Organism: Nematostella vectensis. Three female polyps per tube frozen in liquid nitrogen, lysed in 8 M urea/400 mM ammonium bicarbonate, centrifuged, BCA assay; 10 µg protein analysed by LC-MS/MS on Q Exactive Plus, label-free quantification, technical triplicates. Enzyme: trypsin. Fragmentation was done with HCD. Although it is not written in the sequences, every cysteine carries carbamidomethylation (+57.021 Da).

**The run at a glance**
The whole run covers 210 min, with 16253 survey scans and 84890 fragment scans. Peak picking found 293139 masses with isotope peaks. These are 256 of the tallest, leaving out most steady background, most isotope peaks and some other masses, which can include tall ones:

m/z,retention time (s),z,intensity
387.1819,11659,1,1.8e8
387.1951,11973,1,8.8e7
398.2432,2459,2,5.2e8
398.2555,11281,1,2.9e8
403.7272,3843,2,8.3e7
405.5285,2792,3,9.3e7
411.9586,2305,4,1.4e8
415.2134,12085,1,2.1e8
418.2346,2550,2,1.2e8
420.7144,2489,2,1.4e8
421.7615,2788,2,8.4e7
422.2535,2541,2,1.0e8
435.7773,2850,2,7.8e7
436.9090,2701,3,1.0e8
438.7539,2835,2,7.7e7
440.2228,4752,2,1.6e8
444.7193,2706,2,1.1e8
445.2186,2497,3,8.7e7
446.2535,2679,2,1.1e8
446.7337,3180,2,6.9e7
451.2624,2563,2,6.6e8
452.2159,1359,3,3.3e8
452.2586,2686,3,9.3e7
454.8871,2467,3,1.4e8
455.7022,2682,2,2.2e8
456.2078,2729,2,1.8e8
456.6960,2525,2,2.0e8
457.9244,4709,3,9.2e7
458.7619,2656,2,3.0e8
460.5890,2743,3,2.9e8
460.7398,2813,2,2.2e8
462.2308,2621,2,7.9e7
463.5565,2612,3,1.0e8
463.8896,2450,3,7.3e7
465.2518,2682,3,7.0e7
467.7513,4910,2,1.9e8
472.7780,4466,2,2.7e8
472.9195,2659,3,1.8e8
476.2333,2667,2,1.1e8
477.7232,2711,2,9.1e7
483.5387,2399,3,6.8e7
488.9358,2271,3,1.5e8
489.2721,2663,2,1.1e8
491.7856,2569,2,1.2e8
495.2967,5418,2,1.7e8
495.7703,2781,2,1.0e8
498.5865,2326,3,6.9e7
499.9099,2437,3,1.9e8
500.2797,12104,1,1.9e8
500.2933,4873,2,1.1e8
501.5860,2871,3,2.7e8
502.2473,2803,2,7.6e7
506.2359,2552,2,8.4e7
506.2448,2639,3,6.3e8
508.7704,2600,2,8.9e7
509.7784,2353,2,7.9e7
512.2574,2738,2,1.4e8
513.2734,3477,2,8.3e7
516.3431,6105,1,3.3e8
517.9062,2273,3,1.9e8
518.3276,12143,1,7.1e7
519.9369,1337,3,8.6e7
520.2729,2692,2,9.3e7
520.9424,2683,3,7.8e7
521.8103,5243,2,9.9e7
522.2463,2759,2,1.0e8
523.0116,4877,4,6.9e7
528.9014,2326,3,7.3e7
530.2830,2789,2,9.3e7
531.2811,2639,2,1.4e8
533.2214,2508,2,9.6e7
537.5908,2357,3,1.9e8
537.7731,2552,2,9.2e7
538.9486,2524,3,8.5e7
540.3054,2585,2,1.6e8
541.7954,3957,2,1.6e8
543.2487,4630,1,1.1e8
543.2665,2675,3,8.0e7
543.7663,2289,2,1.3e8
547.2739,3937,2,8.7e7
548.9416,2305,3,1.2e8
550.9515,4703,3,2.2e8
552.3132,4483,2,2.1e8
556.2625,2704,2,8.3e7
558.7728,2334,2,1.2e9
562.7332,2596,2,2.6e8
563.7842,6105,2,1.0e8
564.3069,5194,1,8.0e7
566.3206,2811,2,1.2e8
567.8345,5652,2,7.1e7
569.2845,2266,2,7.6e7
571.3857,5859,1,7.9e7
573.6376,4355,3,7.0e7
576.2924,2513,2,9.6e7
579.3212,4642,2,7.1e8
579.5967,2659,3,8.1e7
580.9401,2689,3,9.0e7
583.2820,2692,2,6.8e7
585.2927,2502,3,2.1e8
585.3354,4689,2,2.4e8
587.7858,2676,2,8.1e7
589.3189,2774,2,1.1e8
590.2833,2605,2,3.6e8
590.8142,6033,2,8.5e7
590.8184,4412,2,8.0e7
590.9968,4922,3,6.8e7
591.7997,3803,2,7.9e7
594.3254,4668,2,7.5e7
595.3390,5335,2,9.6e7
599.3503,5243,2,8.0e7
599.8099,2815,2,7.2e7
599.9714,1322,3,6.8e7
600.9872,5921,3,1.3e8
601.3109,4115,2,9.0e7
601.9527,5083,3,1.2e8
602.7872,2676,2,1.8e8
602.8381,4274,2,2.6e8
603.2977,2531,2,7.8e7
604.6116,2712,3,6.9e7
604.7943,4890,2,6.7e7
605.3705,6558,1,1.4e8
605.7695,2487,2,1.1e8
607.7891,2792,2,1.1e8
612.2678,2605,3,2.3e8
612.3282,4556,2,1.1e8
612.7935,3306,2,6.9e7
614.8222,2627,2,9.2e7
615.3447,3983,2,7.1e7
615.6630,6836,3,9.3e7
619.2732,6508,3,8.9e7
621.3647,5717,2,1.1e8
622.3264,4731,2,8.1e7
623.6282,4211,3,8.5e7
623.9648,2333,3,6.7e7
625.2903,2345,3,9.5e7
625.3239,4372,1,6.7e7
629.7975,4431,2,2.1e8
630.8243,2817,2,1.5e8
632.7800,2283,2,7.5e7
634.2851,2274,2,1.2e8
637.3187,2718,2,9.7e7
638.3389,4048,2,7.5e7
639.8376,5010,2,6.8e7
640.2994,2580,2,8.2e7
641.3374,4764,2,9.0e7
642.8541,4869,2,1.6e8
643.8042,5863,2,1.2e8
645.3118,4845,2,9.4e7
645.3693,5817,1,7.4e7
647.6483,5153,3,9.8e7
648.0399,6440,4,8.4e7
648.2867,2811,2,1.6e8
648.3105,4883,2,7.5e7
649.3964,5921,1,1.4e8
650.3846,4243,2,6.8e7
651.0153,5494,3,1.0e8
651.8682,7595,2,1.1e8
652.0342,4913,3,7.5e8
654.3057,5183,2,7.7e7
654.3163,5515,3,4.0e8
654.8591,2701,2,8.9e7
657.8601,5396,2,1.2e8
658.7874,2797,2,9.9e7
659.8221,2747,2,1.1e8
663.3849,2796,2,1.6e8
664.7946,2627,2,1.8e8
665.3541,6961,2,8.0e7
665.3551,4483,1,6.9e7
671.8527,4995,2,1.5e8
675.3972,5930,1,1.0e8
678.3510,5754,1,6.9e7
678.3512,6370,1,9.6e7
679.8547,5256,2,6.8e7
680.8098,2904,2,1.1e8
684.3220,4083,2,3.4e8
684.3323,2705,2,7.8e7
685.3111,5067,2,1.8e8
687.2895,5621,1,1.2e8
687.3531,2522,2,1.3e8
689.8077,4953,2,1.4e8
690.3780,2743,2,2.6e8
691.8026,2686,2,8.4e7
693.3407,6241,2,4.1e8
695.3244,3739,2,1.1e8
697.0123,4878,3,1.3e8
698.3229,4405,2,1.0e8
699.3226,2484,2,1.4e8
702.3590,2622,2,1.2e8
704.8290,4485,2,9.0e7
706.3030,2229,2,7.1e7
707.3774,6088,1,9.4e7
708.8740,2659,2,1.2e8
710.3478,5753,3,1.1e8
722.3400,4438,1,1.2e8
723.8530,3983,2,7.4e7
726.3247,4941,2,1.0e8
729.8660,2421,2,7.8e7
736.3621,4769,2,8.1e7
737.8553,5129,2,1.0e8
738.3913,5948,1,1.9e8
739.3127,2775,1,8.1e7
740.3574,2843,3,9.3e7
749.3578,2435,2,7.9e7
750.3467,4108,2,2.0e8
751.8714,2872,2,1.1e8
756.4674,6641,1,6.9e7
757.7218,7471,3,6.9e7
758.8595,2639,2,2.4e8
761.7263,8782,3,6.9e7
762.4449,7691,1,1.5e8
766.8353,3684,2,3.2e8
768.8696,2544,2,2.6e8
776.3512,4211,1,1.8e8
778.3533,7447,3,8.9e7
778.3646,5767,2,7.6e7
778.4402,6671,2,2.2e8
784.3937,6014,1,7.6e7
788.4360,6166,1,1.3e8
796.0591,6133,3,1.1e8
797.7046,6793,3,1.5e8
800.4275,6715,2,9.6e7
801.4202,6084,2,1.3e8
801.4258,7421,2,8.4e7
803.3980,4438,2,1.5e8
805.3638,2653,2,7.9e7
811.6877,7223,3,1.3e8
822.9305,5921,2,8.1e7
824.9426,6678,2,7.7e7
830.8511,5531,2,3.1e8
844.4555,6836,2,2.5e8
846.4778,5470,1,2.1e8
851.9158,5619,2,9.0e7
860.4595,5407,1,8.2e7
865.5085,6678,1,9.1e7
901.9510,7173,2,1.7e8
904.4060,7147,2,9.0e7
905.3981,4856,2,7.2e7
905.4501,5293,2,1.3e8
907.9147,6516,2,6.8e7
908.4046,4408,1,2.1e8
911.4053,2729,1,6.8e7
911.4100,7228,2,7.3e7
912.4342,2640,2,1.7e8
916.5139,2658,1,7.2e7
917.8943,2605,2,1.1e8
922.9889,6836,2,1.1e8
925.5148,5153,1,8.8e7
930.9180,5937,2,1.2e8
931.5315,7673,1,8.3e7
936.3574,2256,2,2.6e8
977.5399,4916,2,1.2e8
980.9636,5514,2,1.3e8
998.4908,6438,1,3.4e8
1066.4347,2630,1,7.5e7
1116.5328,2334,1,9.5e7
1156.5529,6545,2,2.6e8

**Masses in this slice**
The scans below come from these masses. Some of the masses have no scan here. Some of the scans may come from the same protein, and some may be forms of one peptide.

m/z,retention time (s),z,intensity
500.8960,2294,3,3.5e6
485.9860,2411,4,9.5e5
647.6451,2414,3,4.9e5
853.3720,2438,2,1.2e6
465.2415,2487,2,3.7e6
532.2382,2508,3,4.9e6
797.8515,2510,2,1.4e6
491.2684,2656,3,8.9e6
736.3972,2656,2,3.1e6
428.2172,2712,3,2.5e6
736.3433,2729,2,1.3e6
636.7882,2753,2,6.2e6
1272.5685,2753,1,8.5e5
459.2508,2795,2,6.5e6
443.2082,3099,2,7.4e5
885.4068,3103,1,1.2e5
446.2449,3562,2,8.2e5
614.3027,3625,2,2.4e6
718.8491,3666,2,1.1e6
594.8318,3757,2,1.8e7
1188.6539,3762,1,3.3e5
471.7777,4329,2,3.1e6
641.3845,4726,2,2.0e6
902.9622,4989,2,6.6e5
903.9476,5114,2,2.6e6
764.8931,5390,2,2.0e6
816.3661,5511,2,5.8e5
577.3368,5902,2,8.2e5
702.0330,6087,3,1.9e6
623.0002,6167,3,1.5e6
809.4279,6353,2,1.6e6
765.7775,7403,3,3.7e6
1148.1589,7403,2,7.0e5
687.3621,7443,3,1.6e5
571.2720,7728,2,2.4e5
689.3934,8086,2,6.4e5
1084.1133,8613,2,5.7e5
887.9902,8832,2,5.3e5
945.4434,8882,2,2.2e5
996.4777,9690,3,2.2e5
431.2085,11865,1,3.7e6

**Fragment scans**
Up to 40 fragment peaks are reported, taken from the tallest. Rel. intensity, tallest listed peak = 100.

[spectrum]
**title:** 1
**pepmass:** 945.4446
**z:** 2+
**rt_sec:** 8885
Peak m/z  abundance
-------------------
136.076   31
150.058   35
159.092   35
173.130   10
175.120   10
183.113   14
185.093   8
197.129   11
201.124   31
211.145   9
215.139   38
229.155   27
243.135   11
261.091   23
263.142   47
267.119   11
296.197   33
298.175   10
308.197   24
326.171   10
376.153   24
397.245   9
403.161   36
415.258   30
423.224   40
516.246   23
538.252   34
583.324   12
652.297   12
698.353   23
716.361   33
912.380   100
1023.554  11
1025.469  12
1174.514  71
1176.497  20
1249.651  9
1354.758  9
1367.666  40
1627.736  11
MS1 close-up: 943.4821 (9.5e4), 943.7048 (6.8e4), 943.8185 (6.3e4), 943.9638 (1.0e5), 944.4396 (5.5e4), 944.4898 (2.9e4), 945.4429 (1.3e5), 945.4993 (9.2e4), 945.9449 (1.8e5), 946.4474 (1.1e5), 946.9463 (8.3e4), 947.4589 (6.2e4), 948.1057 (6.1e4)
Rank 1: VTLTWDPPIDDGGMEIM
Match confidence: probable
Competing matches: none close
Ion assignments:
y1	150.06
imm(W)	159.09
a2	173.13
b2-H2O	183.11
int. TL-H2O	197.13
b2	201.12
int. PI	211.15
int. TL	215.14
int. EI	243.14
int. ME	261.09
y2	263.14
b3-H2O	296.20
int. PPI	308.20
int. PID	326.17
b4-H2O	397.25
int. TWD	403.16
b4	415.26
int. DPPI	423.22
int. LTWD	516.25
int. PPIDD	538.25
b5-H2O	583.32
b6-H2O	698.35
b6	716.36
b9	1023.55
y11	1174.51
b15	1627.74

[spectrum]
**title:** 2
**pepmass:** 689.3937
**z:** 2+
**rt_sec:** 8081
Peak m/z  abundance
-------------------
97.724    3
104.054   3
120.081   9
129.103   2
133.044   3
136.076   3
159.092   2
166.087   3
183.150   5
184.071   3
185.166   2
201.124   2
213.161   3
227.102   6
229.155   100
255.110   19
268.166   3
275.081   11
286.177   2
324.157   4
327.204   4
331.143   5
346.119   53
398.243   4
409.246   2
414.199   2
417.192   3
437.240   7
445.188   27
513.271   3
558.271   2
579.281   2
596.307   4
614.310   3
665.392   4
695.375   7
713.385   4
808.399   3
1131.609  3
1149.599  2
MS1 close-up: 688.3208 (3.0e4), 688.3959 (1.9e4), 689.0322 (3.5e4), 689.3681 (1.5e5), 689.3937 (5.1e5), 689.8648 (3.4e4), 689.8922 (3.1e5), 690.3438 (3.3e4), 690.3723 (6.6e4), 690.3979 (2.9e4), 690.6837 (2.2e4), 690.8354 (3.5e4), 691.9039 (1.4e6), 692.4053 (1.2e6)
Rank 1: GAGLDVTVPEPIPL
Match confidence: favoured
Competing matches: none close
Ion assignments:
y2	229.16
int. PEP	324.16
b5	414.20
int. PEPI	437.24
b6	513.27
b7-H2O	596.31
b7	614.31
y6	665.39
b8-H2O	695.38
b8	713.39
b12-H2O	1131.61
b12	1149.60

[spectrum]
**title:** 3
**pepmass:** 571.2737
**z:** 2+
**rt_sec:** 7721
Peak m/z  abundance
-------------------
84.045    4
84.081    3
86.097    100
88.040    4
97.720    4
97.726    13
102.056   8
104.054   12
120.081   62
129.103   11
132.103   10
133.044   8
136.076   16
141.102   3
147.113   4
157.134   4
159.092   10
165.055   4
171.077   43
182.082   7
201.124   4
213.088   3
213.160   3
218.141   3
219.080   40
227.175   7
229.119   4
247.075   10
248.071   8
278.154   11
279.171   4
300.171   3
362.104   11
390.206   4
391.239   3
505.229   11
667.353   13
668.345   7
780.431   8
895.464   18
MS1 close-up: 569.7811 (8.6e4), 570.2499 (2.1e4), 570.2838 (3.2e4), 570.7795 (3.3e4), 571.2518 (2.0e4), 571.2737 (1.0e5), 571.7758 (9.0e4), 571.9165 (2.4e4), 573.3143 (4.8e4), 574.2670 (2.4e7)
Rank 1: DMDLFEIMK
Match confidence: secure
Competing matches: none close
Ion assignments:
imm(E-H2O)	84.05
imm(K-NH3)	84.08
imm(L/I)	86.10
a1	88.04
imm(E)	102.06
imm(M)	104.05
imm(F)	120.08
y1-H2O	129.10
y1	147.11
int. DL-CO	201.12
a2	219.08
int. DL	229.12
b2	247.08
y2	278.15
b3	362.10
int. LFE	390.21
y3	391.24
int. DLFE	505.23
y5	667.35
y6	780.43
y7	895.46

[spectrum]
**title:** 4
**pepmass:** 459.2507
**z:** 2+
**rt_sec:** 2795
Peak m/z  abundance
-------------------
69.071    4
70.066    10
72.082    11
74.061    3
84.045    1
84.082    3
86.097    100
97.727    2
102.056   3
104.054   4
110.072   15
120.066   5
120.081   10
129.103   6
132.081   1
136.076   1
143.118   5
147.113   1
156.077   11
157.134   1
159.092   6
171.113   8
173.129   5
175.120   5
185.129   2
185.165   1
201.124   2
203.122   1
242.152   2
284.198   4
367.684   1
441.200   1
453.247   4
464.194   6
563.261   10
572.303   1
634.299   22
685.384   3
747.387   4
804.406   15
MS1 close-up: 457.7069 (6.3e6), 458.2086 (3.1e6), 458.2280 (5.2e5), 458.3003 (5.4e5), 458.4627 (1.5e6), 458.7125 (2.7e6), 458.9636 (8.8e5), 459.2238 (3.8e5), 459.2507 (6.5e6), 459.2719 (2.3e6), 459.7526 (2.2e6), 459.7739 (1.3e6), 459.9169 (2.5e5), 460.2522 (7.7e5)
Rank 1: IGIAVCER
Match confidence: secure
Competing matches: none close
Ion assignments:
imm(V)	72.08
imm(E-H2O)	84.05
imm(L/I)	86.10
imm(E)	102.06
a2	143.12
int. IA-CO	157.13
b2	171.11
y1	175.12
int. IA	185.13
int. GIA	242.15
b3	284.20
y3	464.19
y4	563.26
y5	634.30
y6	747.39
y7	804.41

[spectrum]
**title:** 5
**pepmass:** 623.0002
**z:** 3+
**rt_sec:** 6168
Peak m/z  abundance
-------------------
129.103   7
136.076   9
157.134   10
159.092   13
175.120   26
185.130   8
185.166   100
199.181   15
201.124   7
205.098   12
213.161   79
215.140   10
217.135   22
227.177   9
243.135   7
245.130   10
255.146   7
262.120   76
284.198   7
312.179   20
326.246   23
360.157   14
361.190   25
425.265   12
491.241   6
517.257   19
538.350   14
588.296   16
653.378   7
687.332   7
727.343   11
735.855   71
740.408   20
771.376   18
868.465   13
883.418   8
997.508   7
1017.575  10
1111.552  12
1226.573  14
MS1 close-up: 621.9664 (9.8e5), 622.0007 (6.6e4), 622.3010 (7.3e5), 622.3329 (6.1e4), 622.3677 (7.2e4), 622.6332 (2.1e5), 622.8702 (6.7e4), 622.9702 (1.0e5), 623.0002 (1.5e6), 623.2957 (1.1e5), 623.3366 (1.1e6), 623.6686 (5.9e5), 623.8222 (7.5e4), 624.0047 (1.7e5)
Rank 1: LVLAPFDNEQSDLLHR
Match confidence: secure
Competing matches: none close
Ion assignments:
int. LA-CO	157.13
y1	175.12
int. LA	185.13
a2	185.17
int. LL-CO	199.18
b2	213.16
int. PF-CO	217.14
int. LL	227.18
int. PF	245.13
int. VLA	284.20
y2	312.18
b3	326.25
int. PFD	360.16
y3	425.27
y4	538.35
y5	653.38
y11++	687.33
y12-NH3++	727.34
y12++	735.86
y6	740.41
y13++	771.38
y7	868.47
y8	997.51
y9	1111.55
y10	1226.57

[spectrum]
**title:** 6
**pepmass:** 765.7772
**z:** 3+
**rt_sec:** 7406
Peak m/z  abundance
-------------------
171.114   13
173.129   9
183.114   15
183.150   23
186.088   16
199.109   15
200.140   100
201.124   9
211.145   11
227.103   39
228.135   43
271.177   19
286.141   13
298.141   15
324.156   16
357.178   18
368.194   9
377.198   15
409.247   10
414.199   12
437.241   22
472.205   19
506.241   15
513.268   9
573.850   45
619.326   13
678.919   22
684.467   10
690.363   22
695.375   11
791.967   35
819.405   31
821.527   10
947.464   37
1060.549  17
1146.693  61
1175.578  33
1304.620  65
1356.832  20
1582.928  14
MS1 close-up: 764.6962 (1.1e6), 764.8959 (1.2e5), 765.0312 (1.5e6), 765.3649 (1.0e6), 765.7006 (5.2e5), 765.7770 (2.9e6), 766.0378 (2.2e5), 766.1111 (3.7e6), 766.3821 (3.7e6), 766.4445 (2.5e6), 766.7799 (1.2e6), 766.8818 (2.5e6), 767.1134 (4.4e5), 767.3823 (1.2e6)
Rank 1: GAGLDVTVPEPIPLDHPLLTLK
Match confidence: probable
Competing matches: none close
Ion assignments:
b3	186.09
int. GLD	286.14
int. PEP	324.16
int. AGLD	357.18
b5	414.20
int. PEPI	437.24
b6	513.27
y10++	573.85
y12++	678.92
y6	684.47
b8-H2O	695.38
y14++	791.97
y7	821.53
y10	1146.69
y12	1356.83
y14	1582.93

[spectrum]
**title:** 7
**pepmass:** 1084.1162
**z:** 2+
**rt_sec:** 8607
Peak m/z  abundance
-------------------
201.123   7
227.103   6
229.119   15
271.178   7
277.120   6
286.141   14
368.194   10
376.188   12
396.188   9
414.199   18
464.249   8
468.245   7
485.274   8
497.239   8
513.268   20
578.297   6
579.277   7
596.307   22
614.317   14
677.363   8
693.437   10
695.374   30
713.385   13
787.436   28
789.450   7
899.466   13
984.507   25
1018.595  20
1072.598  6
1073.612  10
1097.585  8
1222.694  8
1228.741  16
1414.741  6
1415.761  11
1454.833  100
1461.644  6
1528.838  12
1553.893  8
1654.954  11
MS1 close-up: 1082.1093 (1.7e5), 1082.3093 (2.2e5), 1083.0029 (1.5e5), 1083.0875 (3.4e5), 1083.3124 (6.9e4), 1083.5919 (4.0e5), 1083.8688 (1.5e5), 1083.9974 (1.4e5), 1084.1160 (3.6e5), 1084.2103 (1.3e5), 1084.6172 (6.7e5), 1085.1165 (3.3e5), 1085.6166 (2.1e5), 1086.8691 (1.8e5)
Compared with scan 6, this peptide measures about 128.09 Da lighter. The peaks in common include that scan's b5 and b6. Moved by the same mass: that scan's y7 to 693.44 (y6 here), y10 to 1018.60 (y9 here), y12 to 1228.74 (y11 here), y14 to 1454.83 (y13 here).
Rank 1: GAGLDVTVPEPIPLDHPLLTL
Match confidence: probable
Competing matches: none close
Ion assignments:
int. VT	201.12
int. PE	227.10
int. LD	229.12
int. GLD	286.14
b5-H2O	396.19
b5	414.20
a6	485.27
b6	513.27
b7-H2O	596.31
b7	614.32
y6	693.44
b8-H2O	695.37
b8	713.39
y9	1018.60
y11	1228.74
y13	1454.83
y14	1553.89
y15	1654.95

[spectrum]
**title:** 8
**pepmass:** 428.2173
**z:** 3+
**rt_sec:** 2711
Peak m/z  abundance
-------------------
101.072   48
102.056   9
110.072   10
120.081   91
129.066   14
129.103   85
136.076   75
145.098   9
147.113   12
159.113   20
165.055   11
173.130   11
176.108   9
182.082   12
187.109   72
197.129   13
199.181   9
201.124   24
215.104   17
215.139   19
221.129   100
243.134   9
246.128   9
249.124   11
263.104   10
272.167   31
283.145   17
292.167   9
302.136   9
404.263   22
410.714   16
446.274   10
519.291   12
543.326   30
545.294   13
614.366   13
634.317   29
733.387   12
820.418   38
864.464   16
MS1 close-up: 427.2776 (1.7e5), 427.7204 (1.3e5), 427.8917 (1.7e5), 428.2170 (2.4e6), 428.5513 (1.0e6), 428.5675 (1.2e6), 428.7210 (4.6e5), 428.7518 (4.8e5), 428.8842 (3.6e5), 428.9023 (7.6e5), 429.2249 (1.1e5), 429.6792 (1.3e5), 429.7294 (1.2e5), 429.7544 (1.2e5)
Rank 1: TFDVSVDDTRK
Match confidence: secure
Competing matches: none close
Ion assignments:
imm(F)	120.08
y1-H2O	129.10
y1	147.11
a2	221.13
b2	249.12
int. DVS	302.14
y3	404.26
y7++	410.71
y4	519.29
y5	634.32
y6	733.39
y7	820.42

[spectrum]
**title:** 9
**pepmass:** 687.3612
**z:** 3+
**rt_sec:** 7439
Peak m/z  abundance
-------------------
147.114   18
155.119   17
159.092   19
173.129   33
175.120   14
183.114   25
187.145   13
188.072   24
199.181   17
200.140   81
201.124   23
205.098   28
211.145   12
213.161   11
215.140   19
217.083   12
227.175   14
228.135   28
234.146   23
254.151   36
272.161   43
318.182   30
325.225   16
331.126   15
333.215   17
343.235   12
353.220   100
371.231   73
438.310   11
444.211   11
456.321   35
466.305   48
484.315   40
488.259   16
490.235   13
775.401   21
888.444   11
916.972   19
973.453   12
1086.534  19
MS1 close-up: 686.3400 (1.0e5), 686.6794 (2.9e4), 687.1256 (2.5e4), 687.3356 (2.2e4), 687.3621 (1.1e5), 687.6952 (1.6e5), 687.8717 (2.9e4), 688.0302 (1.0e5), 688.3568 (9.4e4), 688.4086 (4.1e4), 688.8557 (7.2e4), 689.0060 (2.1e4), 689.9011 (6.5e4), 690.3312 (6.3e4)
Rank 1: NLTVEESEHFLSELVVSK
Match confidence: uncertain
Competing matches: none close
Ion assignments:
y1	147.11
a2	200.14
b2	228.14
y2	234.15
y3	333.22
y16++	916.97

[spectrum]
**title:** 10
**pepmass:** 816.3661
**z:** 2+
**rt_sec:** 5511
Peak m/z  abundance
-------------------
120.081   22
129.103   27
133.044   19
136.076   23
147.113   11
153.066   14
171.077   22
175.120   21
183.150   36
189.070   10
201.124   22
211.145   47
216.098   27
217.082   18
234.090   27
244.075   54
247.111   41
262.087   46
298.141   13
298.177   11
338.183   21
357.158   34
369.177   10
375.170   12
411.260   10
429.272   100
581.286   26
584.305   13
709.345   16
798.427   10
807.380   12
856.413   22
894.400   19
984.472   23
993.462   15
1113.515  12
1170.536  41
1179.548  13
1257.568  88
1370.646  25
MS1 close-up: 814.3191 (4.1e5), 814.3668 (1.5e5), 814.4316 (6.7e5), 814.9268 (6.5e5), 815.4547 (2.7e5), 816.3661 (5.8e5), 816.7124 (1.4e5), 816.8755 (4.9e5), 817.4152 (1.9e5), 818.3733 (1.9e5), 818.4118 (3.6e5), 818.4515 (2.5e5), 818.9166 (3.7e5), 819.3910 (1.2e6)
Rank 1: CTISGEQFQGWYR
Match confidence: probable
Competing matches: none close
Ion assignments:
imm(F)	120.08
a1	133.04
imm(Y)	136.08
y1	175.12
int. IS	201.12
a2	234.09
b2-H2O	244.08
b2	262.09
y2	338.18
b3-H2O	357.16
b3	375.17
y4	581.29
y5	709.35
y6	856.41
y7	984.47
y8	1113.52
y9	1170.54
y10	1257.57
y11	1370.65

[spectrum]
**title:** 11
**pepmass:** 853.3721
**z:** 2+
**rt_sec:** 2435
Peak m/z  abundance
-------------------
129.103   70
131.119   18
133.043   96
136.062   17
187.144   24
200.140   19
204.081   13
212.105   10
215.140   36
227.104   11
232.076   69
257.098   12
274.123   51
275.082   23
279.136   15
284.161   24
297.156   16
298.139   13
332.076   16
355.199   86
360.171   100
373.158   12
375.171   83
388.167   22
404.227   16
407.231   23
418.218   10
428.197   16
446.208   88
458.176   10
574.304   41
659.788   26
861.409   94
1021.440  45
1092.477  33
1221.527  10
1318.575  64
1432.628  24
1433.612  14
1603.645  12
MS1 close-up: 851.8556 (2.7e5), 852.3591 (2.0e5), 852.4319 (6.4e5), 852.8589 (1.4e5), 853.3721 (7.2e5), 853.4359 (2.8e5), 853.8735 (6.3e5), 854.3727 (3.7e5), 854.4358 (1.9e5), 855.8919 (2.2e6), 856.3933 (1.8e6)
Rank 1: ICNPEACPSGTDTQR
Match confidence: secure
Competing matches: none close
Ion assignments:
imm(C(cam))	133.04
b2	274.12
int. PEA	298.14
a3	360.17
b3	388.17
y3	404.23
y12++	659.79
y8	861.41
y9	1021.44
y10	1092.48
y11	1221.53
y12	1318.58
y13	1432.63

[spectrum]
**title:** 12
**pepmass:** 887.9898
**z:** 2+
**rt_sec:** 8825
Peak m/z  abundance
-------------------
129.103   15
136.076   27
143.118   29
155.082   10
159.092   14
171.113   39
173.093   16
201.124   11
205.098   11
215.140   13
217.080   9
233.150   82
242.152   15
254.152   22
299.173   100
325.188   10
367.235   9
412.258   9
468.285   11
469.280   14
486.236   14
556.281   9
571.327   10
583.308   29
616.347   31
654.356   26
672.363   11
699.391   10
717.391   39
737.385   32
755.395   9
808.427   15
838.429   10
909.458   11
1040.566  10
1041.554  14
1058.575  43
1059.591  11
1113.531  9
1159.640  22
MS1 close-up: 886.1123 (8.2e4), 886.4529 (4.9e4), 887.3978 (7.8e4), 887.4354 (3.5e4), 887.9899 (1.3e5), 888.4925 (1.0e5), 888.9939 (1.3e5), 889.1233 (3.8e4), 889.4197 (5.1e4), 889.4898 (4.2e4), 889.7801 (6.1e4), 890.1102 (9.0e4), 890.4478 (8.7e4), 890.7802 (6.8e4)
Rank 1: GLQLGFTPGVLTDATATL
Match confidence: probable
Competing matches: none close
Ion assignments:
a2	143.12
int. PG	155.08
b2	171.11
int. AT	173.09
int. GF	205.10
y2-H2O	215.14
y2	233.15
int. LQ	242.15
int. PGV	254.15
b3	299.17
int. PGVL	367.24
b4	412.26
int. PGVLT	468.29
b5	469.28
int. PGVLTD	583.31
b6	616.35
b7-H2O	699.39
b7	717.39
y11-H2O	1040.57
y11	1058.58

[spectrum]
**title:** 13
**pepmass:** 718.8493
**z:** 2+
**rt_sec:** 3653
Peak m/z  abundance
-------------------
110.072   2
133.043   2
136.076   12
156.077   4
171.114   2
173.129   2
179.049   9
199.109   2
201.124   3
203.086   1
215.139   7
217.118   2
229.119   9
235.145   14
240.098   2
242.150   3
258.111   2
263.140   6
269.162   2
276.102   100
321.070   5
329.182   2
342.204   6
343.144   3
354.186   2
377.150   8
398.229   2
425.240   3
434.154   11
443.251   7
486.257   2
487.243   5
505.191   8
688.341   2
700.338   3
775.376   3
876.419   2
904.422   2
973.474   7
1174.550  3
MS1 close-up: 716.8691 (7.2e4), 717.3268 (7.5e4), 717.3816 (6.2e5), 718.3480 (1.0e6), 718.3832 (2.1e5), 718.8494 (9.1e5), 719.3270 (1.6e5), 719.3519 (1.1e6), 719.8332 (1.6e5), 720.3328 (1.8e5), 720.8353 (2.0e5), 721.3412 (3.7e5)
Rank 1: YVSNPTSGAYQLH
Match confidence: secure
Competing matches: none close
Ion assignments:
imm(H)	110.07
imm(Y)	136.08
y1	156.08
a2	235.15
b2	263.14
y2	269.16
y9++	487.24
y6	688.34
y7	775.38
y8	876.42
y9	973.47
y11	1174.55

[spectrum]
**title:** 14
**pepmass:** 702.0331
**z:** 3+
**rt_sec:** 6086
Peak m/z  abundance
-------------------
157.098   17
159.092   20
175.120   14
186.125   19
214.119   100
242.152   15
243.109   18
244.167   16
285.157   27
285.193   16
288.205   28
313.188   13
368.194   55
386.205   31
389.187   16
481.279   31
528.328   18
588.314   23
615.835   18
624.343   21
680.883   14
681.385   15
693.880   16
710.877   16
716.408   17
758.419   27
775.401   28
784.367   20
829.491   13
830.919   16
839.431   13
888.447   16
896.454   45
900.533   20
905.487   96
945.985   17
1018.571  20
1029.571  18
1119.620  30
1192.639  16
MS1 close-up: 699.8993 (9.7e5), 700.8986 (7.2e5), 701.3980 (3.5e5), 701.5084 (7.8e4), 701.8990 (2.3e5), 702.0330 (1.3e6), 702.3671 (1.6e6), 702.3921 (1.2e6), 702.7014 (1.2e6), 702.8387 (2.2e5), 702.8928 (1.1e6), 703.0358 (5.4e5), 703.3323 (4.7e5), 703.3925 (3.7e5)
Rank 1: GGVVNQEDLYEALKNGEIR
Match confidence: secure
Competing matches: none close
Ion assignments:
int. GV	157.10
y1	175.12
a3	186.13
b3	214.12
int. NQ	243.11
a4	285.19
y2	288.21
b4	313.19
y5	588.31
y12++	710.88
y6	716.41
y13++	775.40
y7	829.49
y14-NH3++	830.92
y14++	839.43
y15++	896.45
y8	900.53
y16++	945.99
y9	1029.57
y10	1192.64

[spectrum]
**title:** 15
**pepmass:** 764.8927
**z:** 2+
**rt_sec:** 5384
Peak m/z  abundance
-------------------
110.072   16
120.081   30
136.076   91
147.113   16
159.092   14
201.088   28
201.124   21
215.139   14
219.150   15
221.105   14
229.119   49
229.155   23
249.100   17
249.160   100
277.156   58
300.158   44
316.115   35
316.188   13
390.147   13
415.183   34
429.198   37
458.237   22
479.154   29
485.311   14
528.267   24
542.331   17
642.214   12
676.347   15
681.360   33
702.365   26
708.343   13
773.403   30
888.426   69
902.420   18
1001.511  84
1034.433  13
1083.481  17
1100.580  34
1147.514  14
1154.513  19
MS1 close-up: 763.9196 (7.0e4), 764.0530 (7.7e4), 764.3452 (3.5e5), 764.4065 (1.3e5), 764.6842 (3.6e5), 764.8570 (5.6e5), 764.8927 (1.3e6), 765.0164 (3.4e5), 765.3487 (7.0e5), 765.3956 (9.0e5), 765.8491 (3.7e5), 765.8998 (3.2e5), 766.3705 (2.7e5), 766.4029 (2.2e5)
Rank 1: IDAEVLDACGPQLK
Match confidence: secure
Competing matches: none close
Ion assignments:
y1	147.11
int. AE	201.09
a2	201.12
b2	229.12
b3	300.16
int. DAE	316.12
int. DAEV	415.18
b4	429.20
y4	485.31
b5	528.27
y5	542.33
y6	702.37
y13++	708.34
y7	773.40
y8	888.43
y9	1001.51
y10	1100.58

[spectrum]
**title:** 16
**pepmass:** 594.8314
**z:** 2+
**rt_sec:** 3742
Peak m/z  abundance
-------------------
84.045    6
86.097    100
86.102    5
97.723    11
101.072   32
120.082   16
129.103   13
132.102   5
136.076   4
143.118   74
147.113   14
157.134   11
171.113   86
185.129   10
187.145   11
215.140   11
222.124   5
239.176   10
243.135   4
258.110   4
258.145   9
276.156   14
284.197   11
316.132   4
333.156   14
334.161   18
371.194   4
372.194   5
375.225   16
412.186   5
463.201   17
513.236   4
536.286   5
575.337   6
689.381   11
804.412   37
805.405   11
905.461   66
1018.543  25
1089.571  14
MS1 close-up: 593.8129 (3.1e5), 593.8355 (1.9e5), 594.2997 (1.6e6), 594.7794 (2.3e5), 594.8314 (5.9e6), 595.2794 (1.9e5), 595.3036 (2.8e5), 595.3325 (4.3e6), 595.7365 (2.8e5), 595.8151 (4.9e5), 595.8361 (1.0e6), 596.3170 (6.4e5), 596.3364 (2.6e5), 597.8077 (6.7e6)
Rank 1: VALTDNSIVEK
Match confidence: secure
Competing matches: none close
Ion assignments:
imm(E-H2O)	84.05
imm(L/I)	86.10
y1-H2O	129.10
a2	143.12
y1	147.11
int. AL-CO	157.13
b2	171.11
int. AL	185.13
int. LT-CO	187.15
int. LT	215.14
y2-H2O	258.15
y2	276.16
b3	284.20
y3	375.23
y10-H2O++	536.29
y5	575.34
y6	689.38
y7	804.41
y8	905.46
y9	1018.54
y10	1089.57

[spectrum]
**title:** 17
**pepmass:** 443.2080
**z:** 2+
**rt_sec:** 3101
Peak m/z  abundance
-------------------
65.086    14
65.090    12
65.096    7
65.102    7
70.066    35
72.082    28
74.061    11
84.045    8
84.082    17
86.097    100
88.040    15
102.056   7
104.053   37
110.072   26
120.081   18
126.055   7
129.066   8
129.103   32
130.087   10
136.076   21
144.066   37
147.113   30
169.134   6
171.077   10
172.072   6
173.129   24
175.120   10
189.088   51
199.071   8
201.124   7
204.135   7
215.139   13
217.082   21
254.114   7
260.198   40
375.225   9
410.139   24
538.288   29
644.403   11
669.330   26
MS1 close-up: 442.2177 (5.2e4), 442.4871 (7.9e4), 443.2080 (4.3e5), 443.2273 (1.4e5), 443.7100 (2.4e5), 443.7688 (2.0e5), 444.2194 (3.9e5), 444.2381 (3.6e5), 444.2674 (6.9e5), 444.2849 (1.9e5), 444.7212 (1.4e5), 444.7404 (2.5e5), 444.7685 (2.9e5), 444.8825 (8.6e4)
Rank 1: DTMYDIK
Match confidence: secure
Competing matches: none close
Ion assignments:
imm(T)	74.06
imm(K-NH3)	84.08
imm(L/I)	86.10
a1	88.04
imm(M)	104.05
y1-H2O	129.10
y1-NH3	130.09
imm(Y)	136.08
y1	147.11
a2	189.09
b2-H2O	199.07
b2	217.08
y2	260.20
y3	375.23
int. MYD	410.14
y4	538.29
y5	669.33

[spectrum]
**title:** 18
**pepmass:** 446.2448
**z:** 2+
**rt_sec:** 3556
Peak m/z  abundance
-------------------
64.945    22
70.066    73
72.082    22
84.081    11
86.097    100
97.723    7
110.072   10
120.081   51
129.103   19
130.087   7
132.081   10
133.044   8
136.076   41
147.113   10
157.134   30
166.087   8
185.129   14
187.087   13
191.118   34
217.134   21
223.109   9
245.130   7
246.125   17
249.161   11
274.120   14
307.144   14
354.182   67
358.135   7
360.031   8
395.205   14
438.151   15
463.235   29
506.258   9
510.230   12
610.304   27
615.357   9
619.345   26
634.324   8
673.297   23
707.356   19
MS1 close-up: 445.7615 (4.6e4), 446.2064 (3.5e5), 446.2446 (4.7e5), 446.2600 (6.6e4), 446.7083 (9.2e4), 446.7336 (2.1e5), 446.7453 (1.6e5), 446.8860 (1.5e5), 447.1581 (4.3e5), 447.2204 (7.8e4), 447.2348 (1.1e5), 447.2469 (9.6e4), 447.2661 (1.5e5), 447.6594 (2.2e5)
Rank 1: LAPFGVCK
Match confidence: probable
Competing matches: none close
Ion assignments:
imm(P)	70.07
imm(V)	72.08
imm(K-NH3)	84.08
imm(L/I)	86.10
imm(F)	120.08
y1-H2O	129.10
y1-NH3	130.09
imm(C(cam))	133.04
y1	147.11
a2	157.13
b2	185.13
int. PF-CO	217.13
int. PF	245.13
y2	307.14
y6++	354.18
y4	463.24
y5	610.30
y6	707.36

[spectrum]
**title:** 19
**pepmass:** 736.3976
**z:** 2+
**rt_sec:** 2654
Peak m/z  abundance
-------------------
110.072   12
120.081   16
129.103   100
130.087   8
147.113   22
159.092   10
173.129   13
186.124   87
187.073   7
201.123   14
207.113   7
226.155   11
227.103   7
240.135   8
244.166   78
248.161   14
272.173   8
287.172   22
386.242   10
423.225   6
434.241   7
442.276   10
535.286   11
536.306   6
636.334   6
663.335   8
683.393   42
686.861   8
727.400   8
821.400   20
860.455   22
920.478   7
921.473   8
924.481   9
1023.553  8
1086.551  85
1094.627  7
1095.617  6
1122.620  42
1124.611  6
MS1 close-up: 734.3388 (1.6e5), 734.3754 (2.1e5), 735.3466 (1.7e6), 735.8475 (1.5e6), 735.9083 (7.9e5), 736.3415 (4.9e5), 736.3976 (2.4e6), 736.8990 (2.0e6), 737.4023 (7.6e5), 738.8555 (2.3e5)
Rank 1: VTGKPEPEVTWTK
Match confidence: secure
Competing matches: none close
Ion assignments:
y1-H2O	129.10
y1-NH3	130.09
y1	147.11
imm(W)	159.09
a2	173.13
b2	201.12
b3-H2O	240.14
y2	248.16
int. TGK	287.17
b4	386.24
y3	434.24
y4	535.29
y11++	636.33
y12++	686.86
b8-NH3	821.40
y7	860.46
b9-NH3	920.48
y9	1086.55

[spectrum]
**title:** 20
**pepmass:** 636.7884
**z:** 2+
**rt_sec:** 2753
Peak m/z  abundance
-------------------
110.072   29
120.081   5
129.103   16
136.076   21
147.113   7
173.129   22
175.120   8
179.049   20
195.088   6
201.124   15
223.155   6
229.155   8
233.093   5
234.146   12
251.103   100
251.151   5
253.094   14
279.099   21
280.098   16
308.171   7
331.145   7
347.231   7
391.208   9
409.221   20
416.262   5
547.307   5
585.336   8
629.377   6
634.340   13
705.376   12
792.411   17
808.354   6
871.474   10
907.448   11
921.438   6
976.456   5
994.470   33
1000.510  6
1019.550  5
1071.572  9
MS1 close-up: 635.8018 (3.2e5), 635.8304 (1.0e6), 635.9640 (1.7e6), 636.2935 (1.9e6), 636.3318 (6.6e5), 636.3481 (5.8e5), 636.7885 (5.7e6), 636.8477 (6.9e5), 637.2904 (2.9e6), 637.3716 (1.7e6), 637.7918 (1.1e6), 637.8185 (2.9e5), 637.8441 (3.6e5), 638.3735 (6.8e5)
Rank 1: DYSDSASAEISK
Match confidence: secure
Competing matches: none close
Ion assignments:
y1-H2O	129.10
imm(Y)	136.08
y1	147.11
int. IS-CO	173.13
int. IS	201.12
y2	234.15
a2	251.10
b2	279.10
y3	347.23
y5	547.31
y6	634.34
y7	705.38
y8	792.41
y9	907.45
y10-H2O	976.46
y10	994.47

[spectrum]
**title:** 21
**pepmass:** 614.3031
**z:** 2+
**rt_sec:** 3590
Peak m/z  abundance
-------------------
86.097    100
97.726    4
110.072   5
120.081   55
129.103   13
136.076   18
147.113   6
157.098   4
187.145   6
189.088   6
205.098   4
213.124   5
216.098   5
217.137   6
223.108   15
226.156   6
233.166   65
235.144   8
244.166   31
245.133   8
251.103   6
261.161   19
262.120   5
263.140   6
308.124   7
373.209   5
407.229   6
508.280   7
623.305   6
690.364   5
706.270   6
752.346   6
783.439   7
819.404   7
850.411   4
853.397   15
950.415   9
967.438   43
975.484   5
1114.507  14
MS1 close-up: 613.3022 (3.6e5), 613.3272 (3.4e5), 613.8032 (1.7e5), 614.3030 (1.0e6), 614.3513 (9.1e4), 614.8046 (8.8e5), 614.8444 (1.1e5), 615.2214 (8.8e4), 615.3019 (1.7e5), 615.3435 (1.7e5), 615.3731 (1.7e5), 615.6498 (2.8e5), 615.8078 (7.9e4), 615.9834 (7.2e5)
Rank 1: IFNTEDTYPK
Match confidence: secure
Competing matches: none close
Ion assignments:
imm(L/I)	86.10
imm(F)	120.08
y1-H2O	129.10
imm(Y)	136.08
y1	147.11
int. NT	216.10
y2-H2O	226.16
a2	233.17
y2	244.17
b2	261.16
int. FN	262.12
y3	407.23
y4	508.28
y5	623.31
y6	752.35
y7	853.40
y8-NH3	950.42
y8	967.44
y9	1114.51

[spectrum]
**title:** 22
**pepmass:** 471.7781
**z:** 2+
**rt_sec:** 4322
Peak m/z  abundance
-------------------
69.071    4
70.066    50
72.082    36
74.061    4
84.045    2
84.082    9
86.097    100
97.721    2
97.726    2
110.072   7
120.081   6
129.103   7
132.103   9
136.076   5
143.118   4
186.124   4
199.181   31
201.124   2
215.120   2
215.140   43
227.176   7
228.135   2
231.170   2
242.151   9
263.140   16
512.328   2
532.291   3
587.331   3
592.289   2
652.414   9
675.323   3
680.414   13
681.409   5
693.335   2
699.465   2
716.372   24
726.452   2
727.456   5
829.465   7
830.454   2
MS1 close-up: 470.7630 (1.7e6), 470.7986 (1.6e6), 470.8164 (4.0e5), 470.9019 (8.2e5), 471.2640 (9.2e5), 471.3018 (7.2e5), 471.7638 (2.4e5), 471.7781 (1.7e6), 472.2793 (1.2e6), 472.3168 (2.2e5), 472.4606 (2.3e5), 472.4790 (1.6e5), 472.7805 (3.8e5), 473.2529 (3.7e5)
Rank 1: LIERPAPF
Match confidence: secure
Competing matches: none close
Ion assignments:
imm(P)	70.07
imm(E-H2O)	84.05
imm(L/I)	86.10
imm(F)	120.08
a2	199.18
b2	227.18
y2	263.14
b4	512.33
y5	587.33
a6	652.41
b6	680.41
y6	716.37
y7	829.47

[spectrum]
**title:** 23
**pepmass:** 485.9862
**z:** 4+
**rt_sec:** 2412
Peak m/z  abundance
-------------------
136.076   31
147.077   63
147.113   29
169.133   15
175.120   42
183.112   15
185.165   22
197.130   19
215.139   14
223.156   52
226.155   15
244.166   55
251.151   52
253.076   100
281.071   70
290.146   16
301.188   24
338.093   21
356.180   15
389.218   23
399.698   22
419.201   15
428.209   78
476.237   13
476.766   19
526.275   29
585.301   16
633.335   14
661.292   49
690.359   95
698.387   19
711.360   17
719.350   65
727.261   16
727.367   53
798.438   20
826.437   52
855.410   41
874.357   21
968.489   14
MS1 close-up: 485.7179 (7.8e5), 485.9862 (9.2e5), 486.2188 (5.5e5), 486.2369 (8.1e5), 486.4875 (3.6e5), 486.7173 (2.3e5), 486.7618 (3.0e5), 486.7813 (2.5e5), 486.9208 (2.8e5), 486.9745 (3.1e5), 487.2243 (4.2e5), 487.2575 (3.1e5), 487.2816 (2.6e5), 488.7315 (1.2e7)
Rank 1: CKPVGCDGVLGSGQHVDR
Match confidence: secure
Competing matches: none close
Ion assignments:
y1	175.12
y2	290.15
y6++	356.18
y3	389.22
y7++	399.70
y8-H2O++	419.20
y8++	428.21
y9-NH3++	476.24
y4	526.28
y6	711.36
y8	855.41
b8	874.36
y9	968.49

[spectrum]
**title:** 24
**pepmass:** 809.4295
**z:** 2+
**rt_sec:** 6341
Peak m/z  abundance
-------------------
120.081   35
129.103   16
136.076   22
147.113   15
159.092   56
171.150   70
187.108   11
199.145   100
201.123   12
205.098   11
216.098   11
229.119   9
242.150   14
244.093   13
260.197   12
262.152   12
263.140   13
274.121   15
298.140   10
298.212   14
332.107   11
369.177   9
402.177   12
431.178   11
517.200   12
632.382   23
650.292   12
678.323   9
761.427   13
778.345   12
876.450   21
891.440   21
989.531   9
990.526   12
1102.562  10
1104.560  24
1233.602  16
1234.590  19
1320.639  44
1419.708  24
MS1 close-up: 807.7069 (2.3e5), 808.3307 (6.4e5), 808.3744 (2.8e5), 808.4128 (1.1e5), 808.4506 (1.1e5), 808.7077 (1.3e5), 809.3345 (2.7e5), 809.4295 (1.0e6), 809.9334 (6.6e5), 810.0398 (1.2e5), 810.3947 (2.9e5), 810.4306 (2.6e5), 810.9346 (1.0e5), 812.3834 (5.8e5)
Rank 1: VVVSEDLDEGPFAIK
Match confidence: secure
Competing matches: none close
Ion assignments:
imm(F)	120.08
y1-H2O	129.10
y1	147.11
a2	171.15
int. VS	187.11
b2	199.15
int. DL-CO	201.12
int. DL	229.12
y2	260.20
b3	298.21
int. SED	332.11
int. VSED	431.18
y6	632.38
y7	761.43
y8	876.45
y9	989.53
y10	1104.56
y11	1233.60
y12	1320.64
y13	1419.71

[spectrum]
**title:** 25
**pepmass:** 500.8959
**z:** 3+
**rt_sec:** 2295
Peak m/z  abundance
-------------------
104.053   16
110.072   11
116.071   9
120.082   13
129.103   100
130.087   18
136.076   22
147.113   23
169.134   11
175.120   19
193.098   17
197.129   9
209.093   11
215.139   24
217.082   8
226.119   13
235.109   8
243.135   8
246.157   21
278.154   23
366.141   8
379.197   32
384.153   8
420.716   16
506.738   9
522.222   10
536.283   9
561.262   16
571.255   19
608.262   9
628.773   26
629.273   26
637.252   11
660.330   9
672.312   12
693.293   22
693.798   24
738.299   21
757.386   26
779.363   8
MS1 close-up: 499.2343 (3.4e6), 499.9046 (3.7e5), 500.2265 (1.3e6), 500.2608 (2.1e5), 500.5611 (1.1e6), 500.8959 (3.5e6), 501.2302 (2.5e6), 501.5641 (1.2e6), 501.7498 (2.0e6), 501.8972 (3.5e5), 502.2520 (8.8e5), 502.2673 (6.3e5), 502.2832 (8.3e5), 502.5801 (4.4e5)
Rank 1: LEDEGRYTCEAR picked at isotope +2
Match confidence: secure
Competing matches: none close
Ion assignments:
imm(Y)	136.08
y1	175.12
a2	215.14
b2	243.14
y2	246.16
y8++	506.74
y9++	571.26
y10++	628.77
y10++ isotope	629.27
y11++	693.29
y11++ isotope	693.80

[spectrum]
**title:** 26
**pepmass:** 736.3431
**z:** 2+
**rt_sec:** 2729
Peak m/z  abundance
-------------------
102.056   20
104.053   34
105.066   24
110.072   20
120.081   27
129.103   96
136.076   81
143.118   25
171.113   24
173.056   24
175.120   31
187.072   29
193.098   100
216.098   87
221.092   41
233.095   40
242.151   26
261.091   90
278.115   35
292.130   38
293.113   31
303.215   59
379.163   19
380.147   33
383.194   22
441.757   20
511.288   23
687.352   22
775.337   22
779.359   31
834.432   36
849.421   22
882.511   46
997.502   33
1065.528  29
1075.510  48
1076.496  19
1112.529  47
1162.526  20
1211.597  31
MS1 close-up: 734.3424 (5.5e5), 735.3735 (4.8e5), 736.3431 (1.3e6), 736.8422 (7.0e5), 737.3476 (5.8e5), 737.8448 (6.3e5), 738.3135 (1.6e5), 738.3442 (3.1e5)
Rank 1: MEVDYSETVDKR
Match confidence: secure
Competing matches: none close
Ion assignments:
imm(E)	102.06
imm(M)	104.05
imm(Y)	136.08
y1	175.12
a2	233.10
b2	261.09
y2	303.22
int. YSE	380.15
y7	834.43
y8	997.50
y9	1112.53
y10	1211.60

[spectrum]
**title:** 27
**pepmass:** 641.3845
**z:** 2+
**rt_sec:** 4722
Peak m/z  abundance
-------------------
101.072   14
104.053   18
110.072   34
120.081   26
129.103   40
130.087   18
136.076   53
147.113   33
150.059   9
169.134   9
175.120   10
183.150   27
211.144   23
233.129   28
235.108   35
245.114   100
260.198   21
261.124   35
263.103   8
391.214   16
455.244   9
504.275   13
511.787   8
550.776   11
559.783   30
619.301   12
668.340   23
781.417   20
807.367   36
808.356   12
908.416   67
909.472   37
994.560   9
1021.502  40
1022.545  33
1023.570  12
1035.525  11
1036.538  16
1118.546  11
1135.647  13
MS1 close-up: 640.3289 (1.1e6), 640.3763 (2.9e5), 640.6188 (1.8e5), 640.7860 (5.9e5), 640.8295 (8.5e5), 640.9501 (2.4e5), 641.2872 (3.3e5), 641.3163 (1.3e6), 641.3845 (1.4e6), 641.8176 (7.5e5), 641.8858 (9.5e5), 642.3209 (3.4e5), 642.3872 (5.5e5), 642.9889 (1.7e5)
Rank 1: RVPDEAIQLLK
Match confidence: secure
Competing matches: none close
Ion assignments:
imm(Q)	101.07
y1-H2O	129.10
y1-NH3	130.09
y1	147.11
y2	260.20
b7++	391.21
b8++	455.24
b9++	511.79
b6	668.34
b7	781.42
b8	909.47
b10	1135.65

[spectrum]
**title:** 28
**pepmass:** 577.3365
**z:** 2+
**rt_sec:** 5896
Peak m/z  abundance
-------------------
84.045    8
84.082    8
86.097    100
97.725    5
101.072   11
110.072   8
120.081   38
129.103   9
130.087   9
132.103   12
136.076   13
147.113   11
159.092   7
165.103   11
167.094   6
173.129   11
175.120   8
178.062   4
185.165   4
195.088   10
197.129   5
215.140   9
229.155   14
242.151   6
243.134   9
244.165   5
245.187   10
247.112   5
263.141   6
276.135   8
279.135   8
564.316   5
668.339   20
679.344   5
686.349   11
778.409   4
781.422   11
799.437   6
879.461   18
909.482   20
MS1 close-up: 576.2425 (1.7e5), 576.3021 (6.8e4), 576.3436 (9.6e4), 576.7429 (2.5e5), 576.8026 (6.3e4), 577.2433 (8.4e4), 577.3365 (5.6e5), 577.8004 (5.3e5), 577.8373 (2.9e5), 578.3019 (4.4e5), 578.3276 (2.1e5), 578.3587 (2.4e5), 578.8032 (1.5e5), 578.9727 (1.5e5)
Against scan 27, the neutral mass is about 128.10 Da lighter. Recurring here: scan 27's b6, b7 and b8. Shifted by that mass: scan 27's y2 to 132.10 (y1 here).
Rank 1: RVPDEAIQLL
Match confidence: favoured
Competing matches: none close
Ion assignments:
imm(E-H2O)	84.05
imm(L/I)	86.10
imm(Q)	101.07
y1	132.10
y2	245.19
b6	668.34
b7	781.42
b8	909.48

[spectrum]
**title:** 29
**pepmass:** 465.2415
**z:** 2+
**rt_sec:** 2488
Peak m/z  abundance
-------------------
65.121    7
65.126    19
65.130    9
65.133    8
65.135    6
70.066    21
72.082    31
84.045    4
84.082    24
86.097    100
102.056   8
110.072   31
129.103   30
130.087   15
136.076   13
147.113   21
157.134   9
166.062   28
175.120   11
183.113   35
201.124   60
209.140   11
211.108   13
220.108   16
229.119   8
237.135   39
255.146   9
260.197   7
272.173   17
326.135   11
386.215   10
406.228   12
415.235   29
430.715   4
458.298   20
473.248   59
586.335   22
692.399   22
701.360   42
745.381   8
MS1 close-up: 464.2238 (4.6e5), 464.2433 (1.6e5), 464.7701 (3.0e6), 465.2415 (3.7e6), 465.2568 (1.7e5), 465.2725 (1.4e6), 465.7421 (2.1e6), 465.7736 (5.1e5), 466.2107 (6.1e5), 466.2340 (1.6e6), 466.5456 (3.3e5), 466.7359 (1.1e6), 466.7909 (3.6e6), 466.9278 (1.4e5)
Rank 1: EVDLSNPR
Match confidence: secure
Competing matches: none close
Ion assignments:
imm(P)	70.07
imm(V)	72.08
imm(E-H2O)	84.05
imm(L/I)	86.10
a1	102.06
y1	175.12
a2	201.12
b2-H2O	211.11
b2	229.12
y2-NH3	255.15
y2	272.17
b3-H2O	326.14
y3	386.22
y4	473.25
y5	586.34
y6	701.36

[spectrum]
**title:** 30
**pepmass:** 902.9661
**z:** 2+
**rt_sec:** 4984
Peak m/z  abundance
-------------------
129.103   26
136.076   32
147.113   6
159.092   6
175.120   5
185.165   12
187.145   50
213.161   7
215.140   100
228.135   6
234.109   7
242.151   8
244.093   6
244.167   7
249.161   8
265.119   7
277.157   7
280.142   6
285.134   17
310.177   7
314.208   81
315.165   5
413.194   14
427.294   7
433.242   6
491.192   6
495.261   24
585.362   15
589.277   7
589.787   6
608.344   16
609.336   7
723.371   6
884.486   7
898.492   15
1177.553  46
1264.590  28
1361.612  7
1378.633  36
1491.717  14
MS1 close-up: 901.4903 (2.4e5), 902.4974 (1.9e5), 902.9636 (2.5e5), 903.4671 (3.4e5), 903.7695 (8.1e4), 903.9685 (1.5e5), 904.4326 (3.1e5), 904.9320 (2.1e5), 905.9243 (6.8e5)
Rank 1: TLVINSPNQDDIGQYK
Match confidence: secure
Competing matches: none close
Ion assignments:
y1-H2O	129.10
imm(Y)	136.08
y1	147.11
int. LV-CO	185.17
a2	187.15
int. LV	213.16
b2	215.14
int. IN	228.14
int. QD	244.09
y2	310.18
b3	314.21
int. INS	315.17
b4	427.29
y4	495.26
y10++	589.28
y5	608.34
y6	723.37
y10	1177.55
y11	1264.59
y12-NH3	1361.61
y12	1378.63
y13	1491.72

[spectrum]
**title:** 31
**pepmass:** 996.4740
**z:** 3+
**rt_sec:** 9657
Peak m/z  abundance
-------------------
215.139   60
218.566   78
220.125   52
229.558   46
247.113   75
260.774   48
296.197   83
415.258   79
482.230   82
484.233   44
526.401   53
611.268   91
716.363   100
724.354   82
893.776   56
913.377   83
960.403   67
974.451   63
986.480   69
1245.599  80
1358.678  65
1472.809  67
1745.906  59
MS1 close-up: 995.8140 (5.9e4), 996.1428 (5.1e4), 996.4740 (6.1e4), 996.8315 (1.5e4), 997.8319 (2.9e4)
Rank 1: VTLTWDPPIDDGGMEIMQYVIEYDGK picked at isotope +2
Match confidence: probable
Competing matches: none close
Ion assignments:
int. TL	215.14
b3-H2O	296.20
b4	415.26
y4	482.23
y5	611.27
b6	716.36
y6	724.35
y8	986.48
y10	1245.60
y11	1358.68

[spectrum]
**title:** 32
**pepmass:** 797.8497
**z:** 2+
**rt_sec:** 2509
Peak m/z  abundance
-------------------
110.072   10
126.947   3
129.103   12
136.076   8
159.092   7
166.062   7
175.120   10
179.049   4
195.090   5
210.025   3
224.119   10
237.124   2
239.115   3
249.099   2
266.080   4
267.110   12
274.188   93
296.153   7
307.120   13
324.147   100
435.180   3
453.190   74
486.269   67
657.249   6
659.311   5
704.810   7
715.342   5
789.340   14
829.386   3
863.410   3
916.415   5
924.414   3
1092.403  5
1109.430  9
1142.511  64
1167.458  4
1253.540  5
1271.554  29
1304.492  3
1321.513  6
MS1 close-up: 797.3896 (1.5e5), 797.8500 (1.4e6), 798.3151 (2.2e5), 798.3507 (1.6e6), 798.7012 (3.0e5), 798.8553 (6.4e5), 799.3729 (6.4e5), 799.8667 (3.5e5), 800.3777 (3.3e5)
Rank 1: WHEPESNGGDPDVR
Match confidence: secure
Competing matches: none close
Ion assignments:
imm(H)	110.07
imm(W)	159.09
y1	175.12
int. HE-CO	239.12
int. HE-H2O	249.10
int. HE	267.11
y2	274.19
a2	296.15
b2	324.15
b3-H2O	435.18
b3	453.19
y4	486.27
y13++	704.81
y7	715.34
p-NH3++	789.34
y8	829.39
y9	916.42
b10-NH3	1092.40
b10	1109.43
y11	1142.51
y12-H2O	1253.54
y12	1271.55
b12-NH3	1304.49
b12	1321.51

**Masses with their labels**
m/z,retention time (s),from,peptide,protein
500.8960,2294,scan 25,LEDEGRYTCEAR picked at isotope +2,Uncharacterized protein (A7RYG4)
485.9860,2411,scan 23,CKPVGCDGVLGSGQHVDR,Peptidase M12B domain-containing protein (A7SIU9)
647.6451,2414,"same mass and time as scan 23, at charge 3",CKPVGCDGVLGSGQHVDR,Peptidase M12B domain-containing protein (A7SIU9)
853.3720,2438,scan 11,ICNPEACPSGTDTQR,Peptidase M12B domain-containing protein (A7SIU9)
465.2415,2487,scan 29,EVDLSNPR,Uncharacterized protein (A7RYG4)
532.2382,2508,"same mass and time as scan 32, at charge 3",WHEPESNGGDPDVR,Uncharacterized protein (A7RYG4)
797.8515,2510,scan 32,WHEPESNGGDPDVR,Uncharacterized protein (A7RYG4)
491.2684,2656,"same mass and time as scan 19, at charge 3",VTGKPEPEVTWTK,Ig-like domain-containing protein (A7RGM1)
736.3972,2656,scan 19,VTGKPEPEVTWTK,Ig-like domain-containing protein (A7RGM1)
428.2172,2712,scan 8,TFDVSVDDTRK,Ig-like domain-containing protein (A7RGM1)
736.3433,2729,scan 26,MEVDYSETVDKR,PCI domain-containing protein (A7SCN9)
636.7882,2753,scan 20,DYSDSASAEISK,Uncharacterized protein (A7RYG4)
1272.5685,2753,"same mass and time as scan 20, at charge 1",DYSDSASAEISK,Uncharacterized protein (A7RYG4)
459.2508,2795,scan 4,IGIAVCER,Glyoxylate reductase/hydroxypyruvate reductase (A7S382)
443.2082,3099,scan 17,DTMYDIK,Uncharacterized protein (A7RYG4)
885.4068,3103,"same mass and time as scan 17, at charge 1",DTMYDIK,Uncharacterized protein (A7RYG4)
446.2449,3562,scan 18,LAPFGVCK,Glyoxylate reductase/hydroxypyruvate reductase (A7S382)
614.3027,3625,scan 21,IFNTEDTYPK,Uncharacterized protein (A7RYG4)
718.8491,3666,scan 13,YVSNPTSGAYQLH,Uncharacterized protein (A7RYG4)
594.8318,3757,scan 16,VALTDNSIVEK,Large ribosomal subunit protein uL30 (A7SHY5)
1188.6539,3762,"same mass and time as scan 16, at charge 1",VALTDNSIVEK,Large ribosomal subunit protein uL30 (A7SHY5)
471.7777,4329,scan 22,LIERPAPF,Uncharacterized protein (A7RYG4)
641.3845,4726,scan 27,RVPDEAIQLLK,Glyoxylate reductase/hydroxypyruvate reductase (A7S382)
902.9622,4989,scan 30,TLVINSPNQDDIGQYK,Ig-like domain-containing protein (A7RGM1)
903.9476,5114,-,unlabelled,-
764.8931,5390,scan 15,IDAEVLDACGPQLK,Glyoxylate reductase/hydroxypyruvate reductase (A7S382)
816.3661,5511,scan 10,CTISGEQFQGWYR,Uncharacterized protein (A7RYG4)
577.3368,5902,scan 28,RVPDEAIQLL (uncertain),"Glyoxylate reductase/hydroxypyruvate reductase (A7S382), if the peptide is right"
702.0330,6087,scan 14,GGVVNQEDLYEALKNGEIR,Glyoxylate reductase/hydroxypyruvate reductase (A7S382)
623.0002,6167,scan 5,LVLAPFDNEQSDLLHR,PCI domain-containing protein (A7SCN9)
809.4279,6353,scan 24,VVVSEDLDEGPFAIK,Uncharacterized protein (A7RYG4)
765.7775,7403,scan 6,GAGLDVTVPEPIPLDHPLLTLK,Glyoxylate reductase/hydroxypyruvate reductase (A7S382)
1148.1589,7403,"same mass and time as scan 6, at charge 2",GAGLDVTVPEPIPLDHPLLTLK,Glyoxylate reductase/hydroxypyruvate reductase (A7S382)
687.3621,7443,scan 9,NLTVEESEHFLSELVVSK (uncertain),"PCI domain-containing protein (A7SCN9), if the peptide is right"
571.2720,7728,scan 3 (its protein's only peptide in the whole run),DMDLFEIMK,protein-tyrosine-phosphatase (A7S2I3) (rests on one peptide)
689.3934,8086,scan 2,GAGLDVTVPEPIPL (uncertain),"Glyoxylate reductase/hydroxypyruvate reductase (A7S382), if the peptide is right"
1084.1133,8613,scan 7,GAGLDVTVPEPIPLDHPLLTL,Glyoxylate reductase/hydroxypyruvate reductase (A7S382)
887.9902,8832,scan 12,GLQLGFTPGVLTDATATL,Glyoxylate reductase/hydroxypyruvate reductase (A7S382)
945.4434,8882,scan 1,VTLTWDPPIDDGGMEIM,Uncharacterized protein (A7RYG4)
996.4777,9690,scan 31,VTLTWDPPIDDGGMEIMQYVIEYDGK picked at isotope +2,Uncharacterized protein (A7RYG4)
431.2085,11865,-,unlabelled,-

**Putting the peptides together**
- Scans 1, 10, 13, 17, 20, 21, 22, 24, 25, 29, 31 and 32: 12 peptides of Uncharacterized protein (NEMVEDRAFT_v1g241557, A7RYG4). These scans cover residues 42-54, 68-80, 204-211, 244-251, 281-292, 387-398, 527-562, 571-577, 626-639 and 642-656 of its 760 residues.
- Scans 4, 6, 7, 12, 14, 15, 18 and 27: 8 peptides of Glyoxylate reductase/hydroxypyruvate reductase (NEMVEDRAFT_v1g185114, A7S382). These scans cover residues 10-20, 58-71, 92-109, 159-174 and 241-281 of its 323 residues. Scans 2 and 28 may belong here too.
- Scans 5 and 26: 2 peptides of PCI domain-containing protein (NEMVEDRAFT_v1g113443, A7SCN9). These scans cover residues 8-19 and 267-282 of its 446 residues. Scan 9 may belong here too.
- Scans 8, 19 and 30: 3 peptides of Ig-like domain-containing protein (NEMVEDRAFT_v1g80763, A7RGM1). These scans cover residues 159-174, 449-459 and 493-505 of its 551 residues.
- Scans 11 and 23: 2 peptides of Peptidase M12B domain-containing protein (NEMVEDRAFT_v1g212947, A7SIU9). These scans cover residues 488-502 and 577-594 of its 980 residues.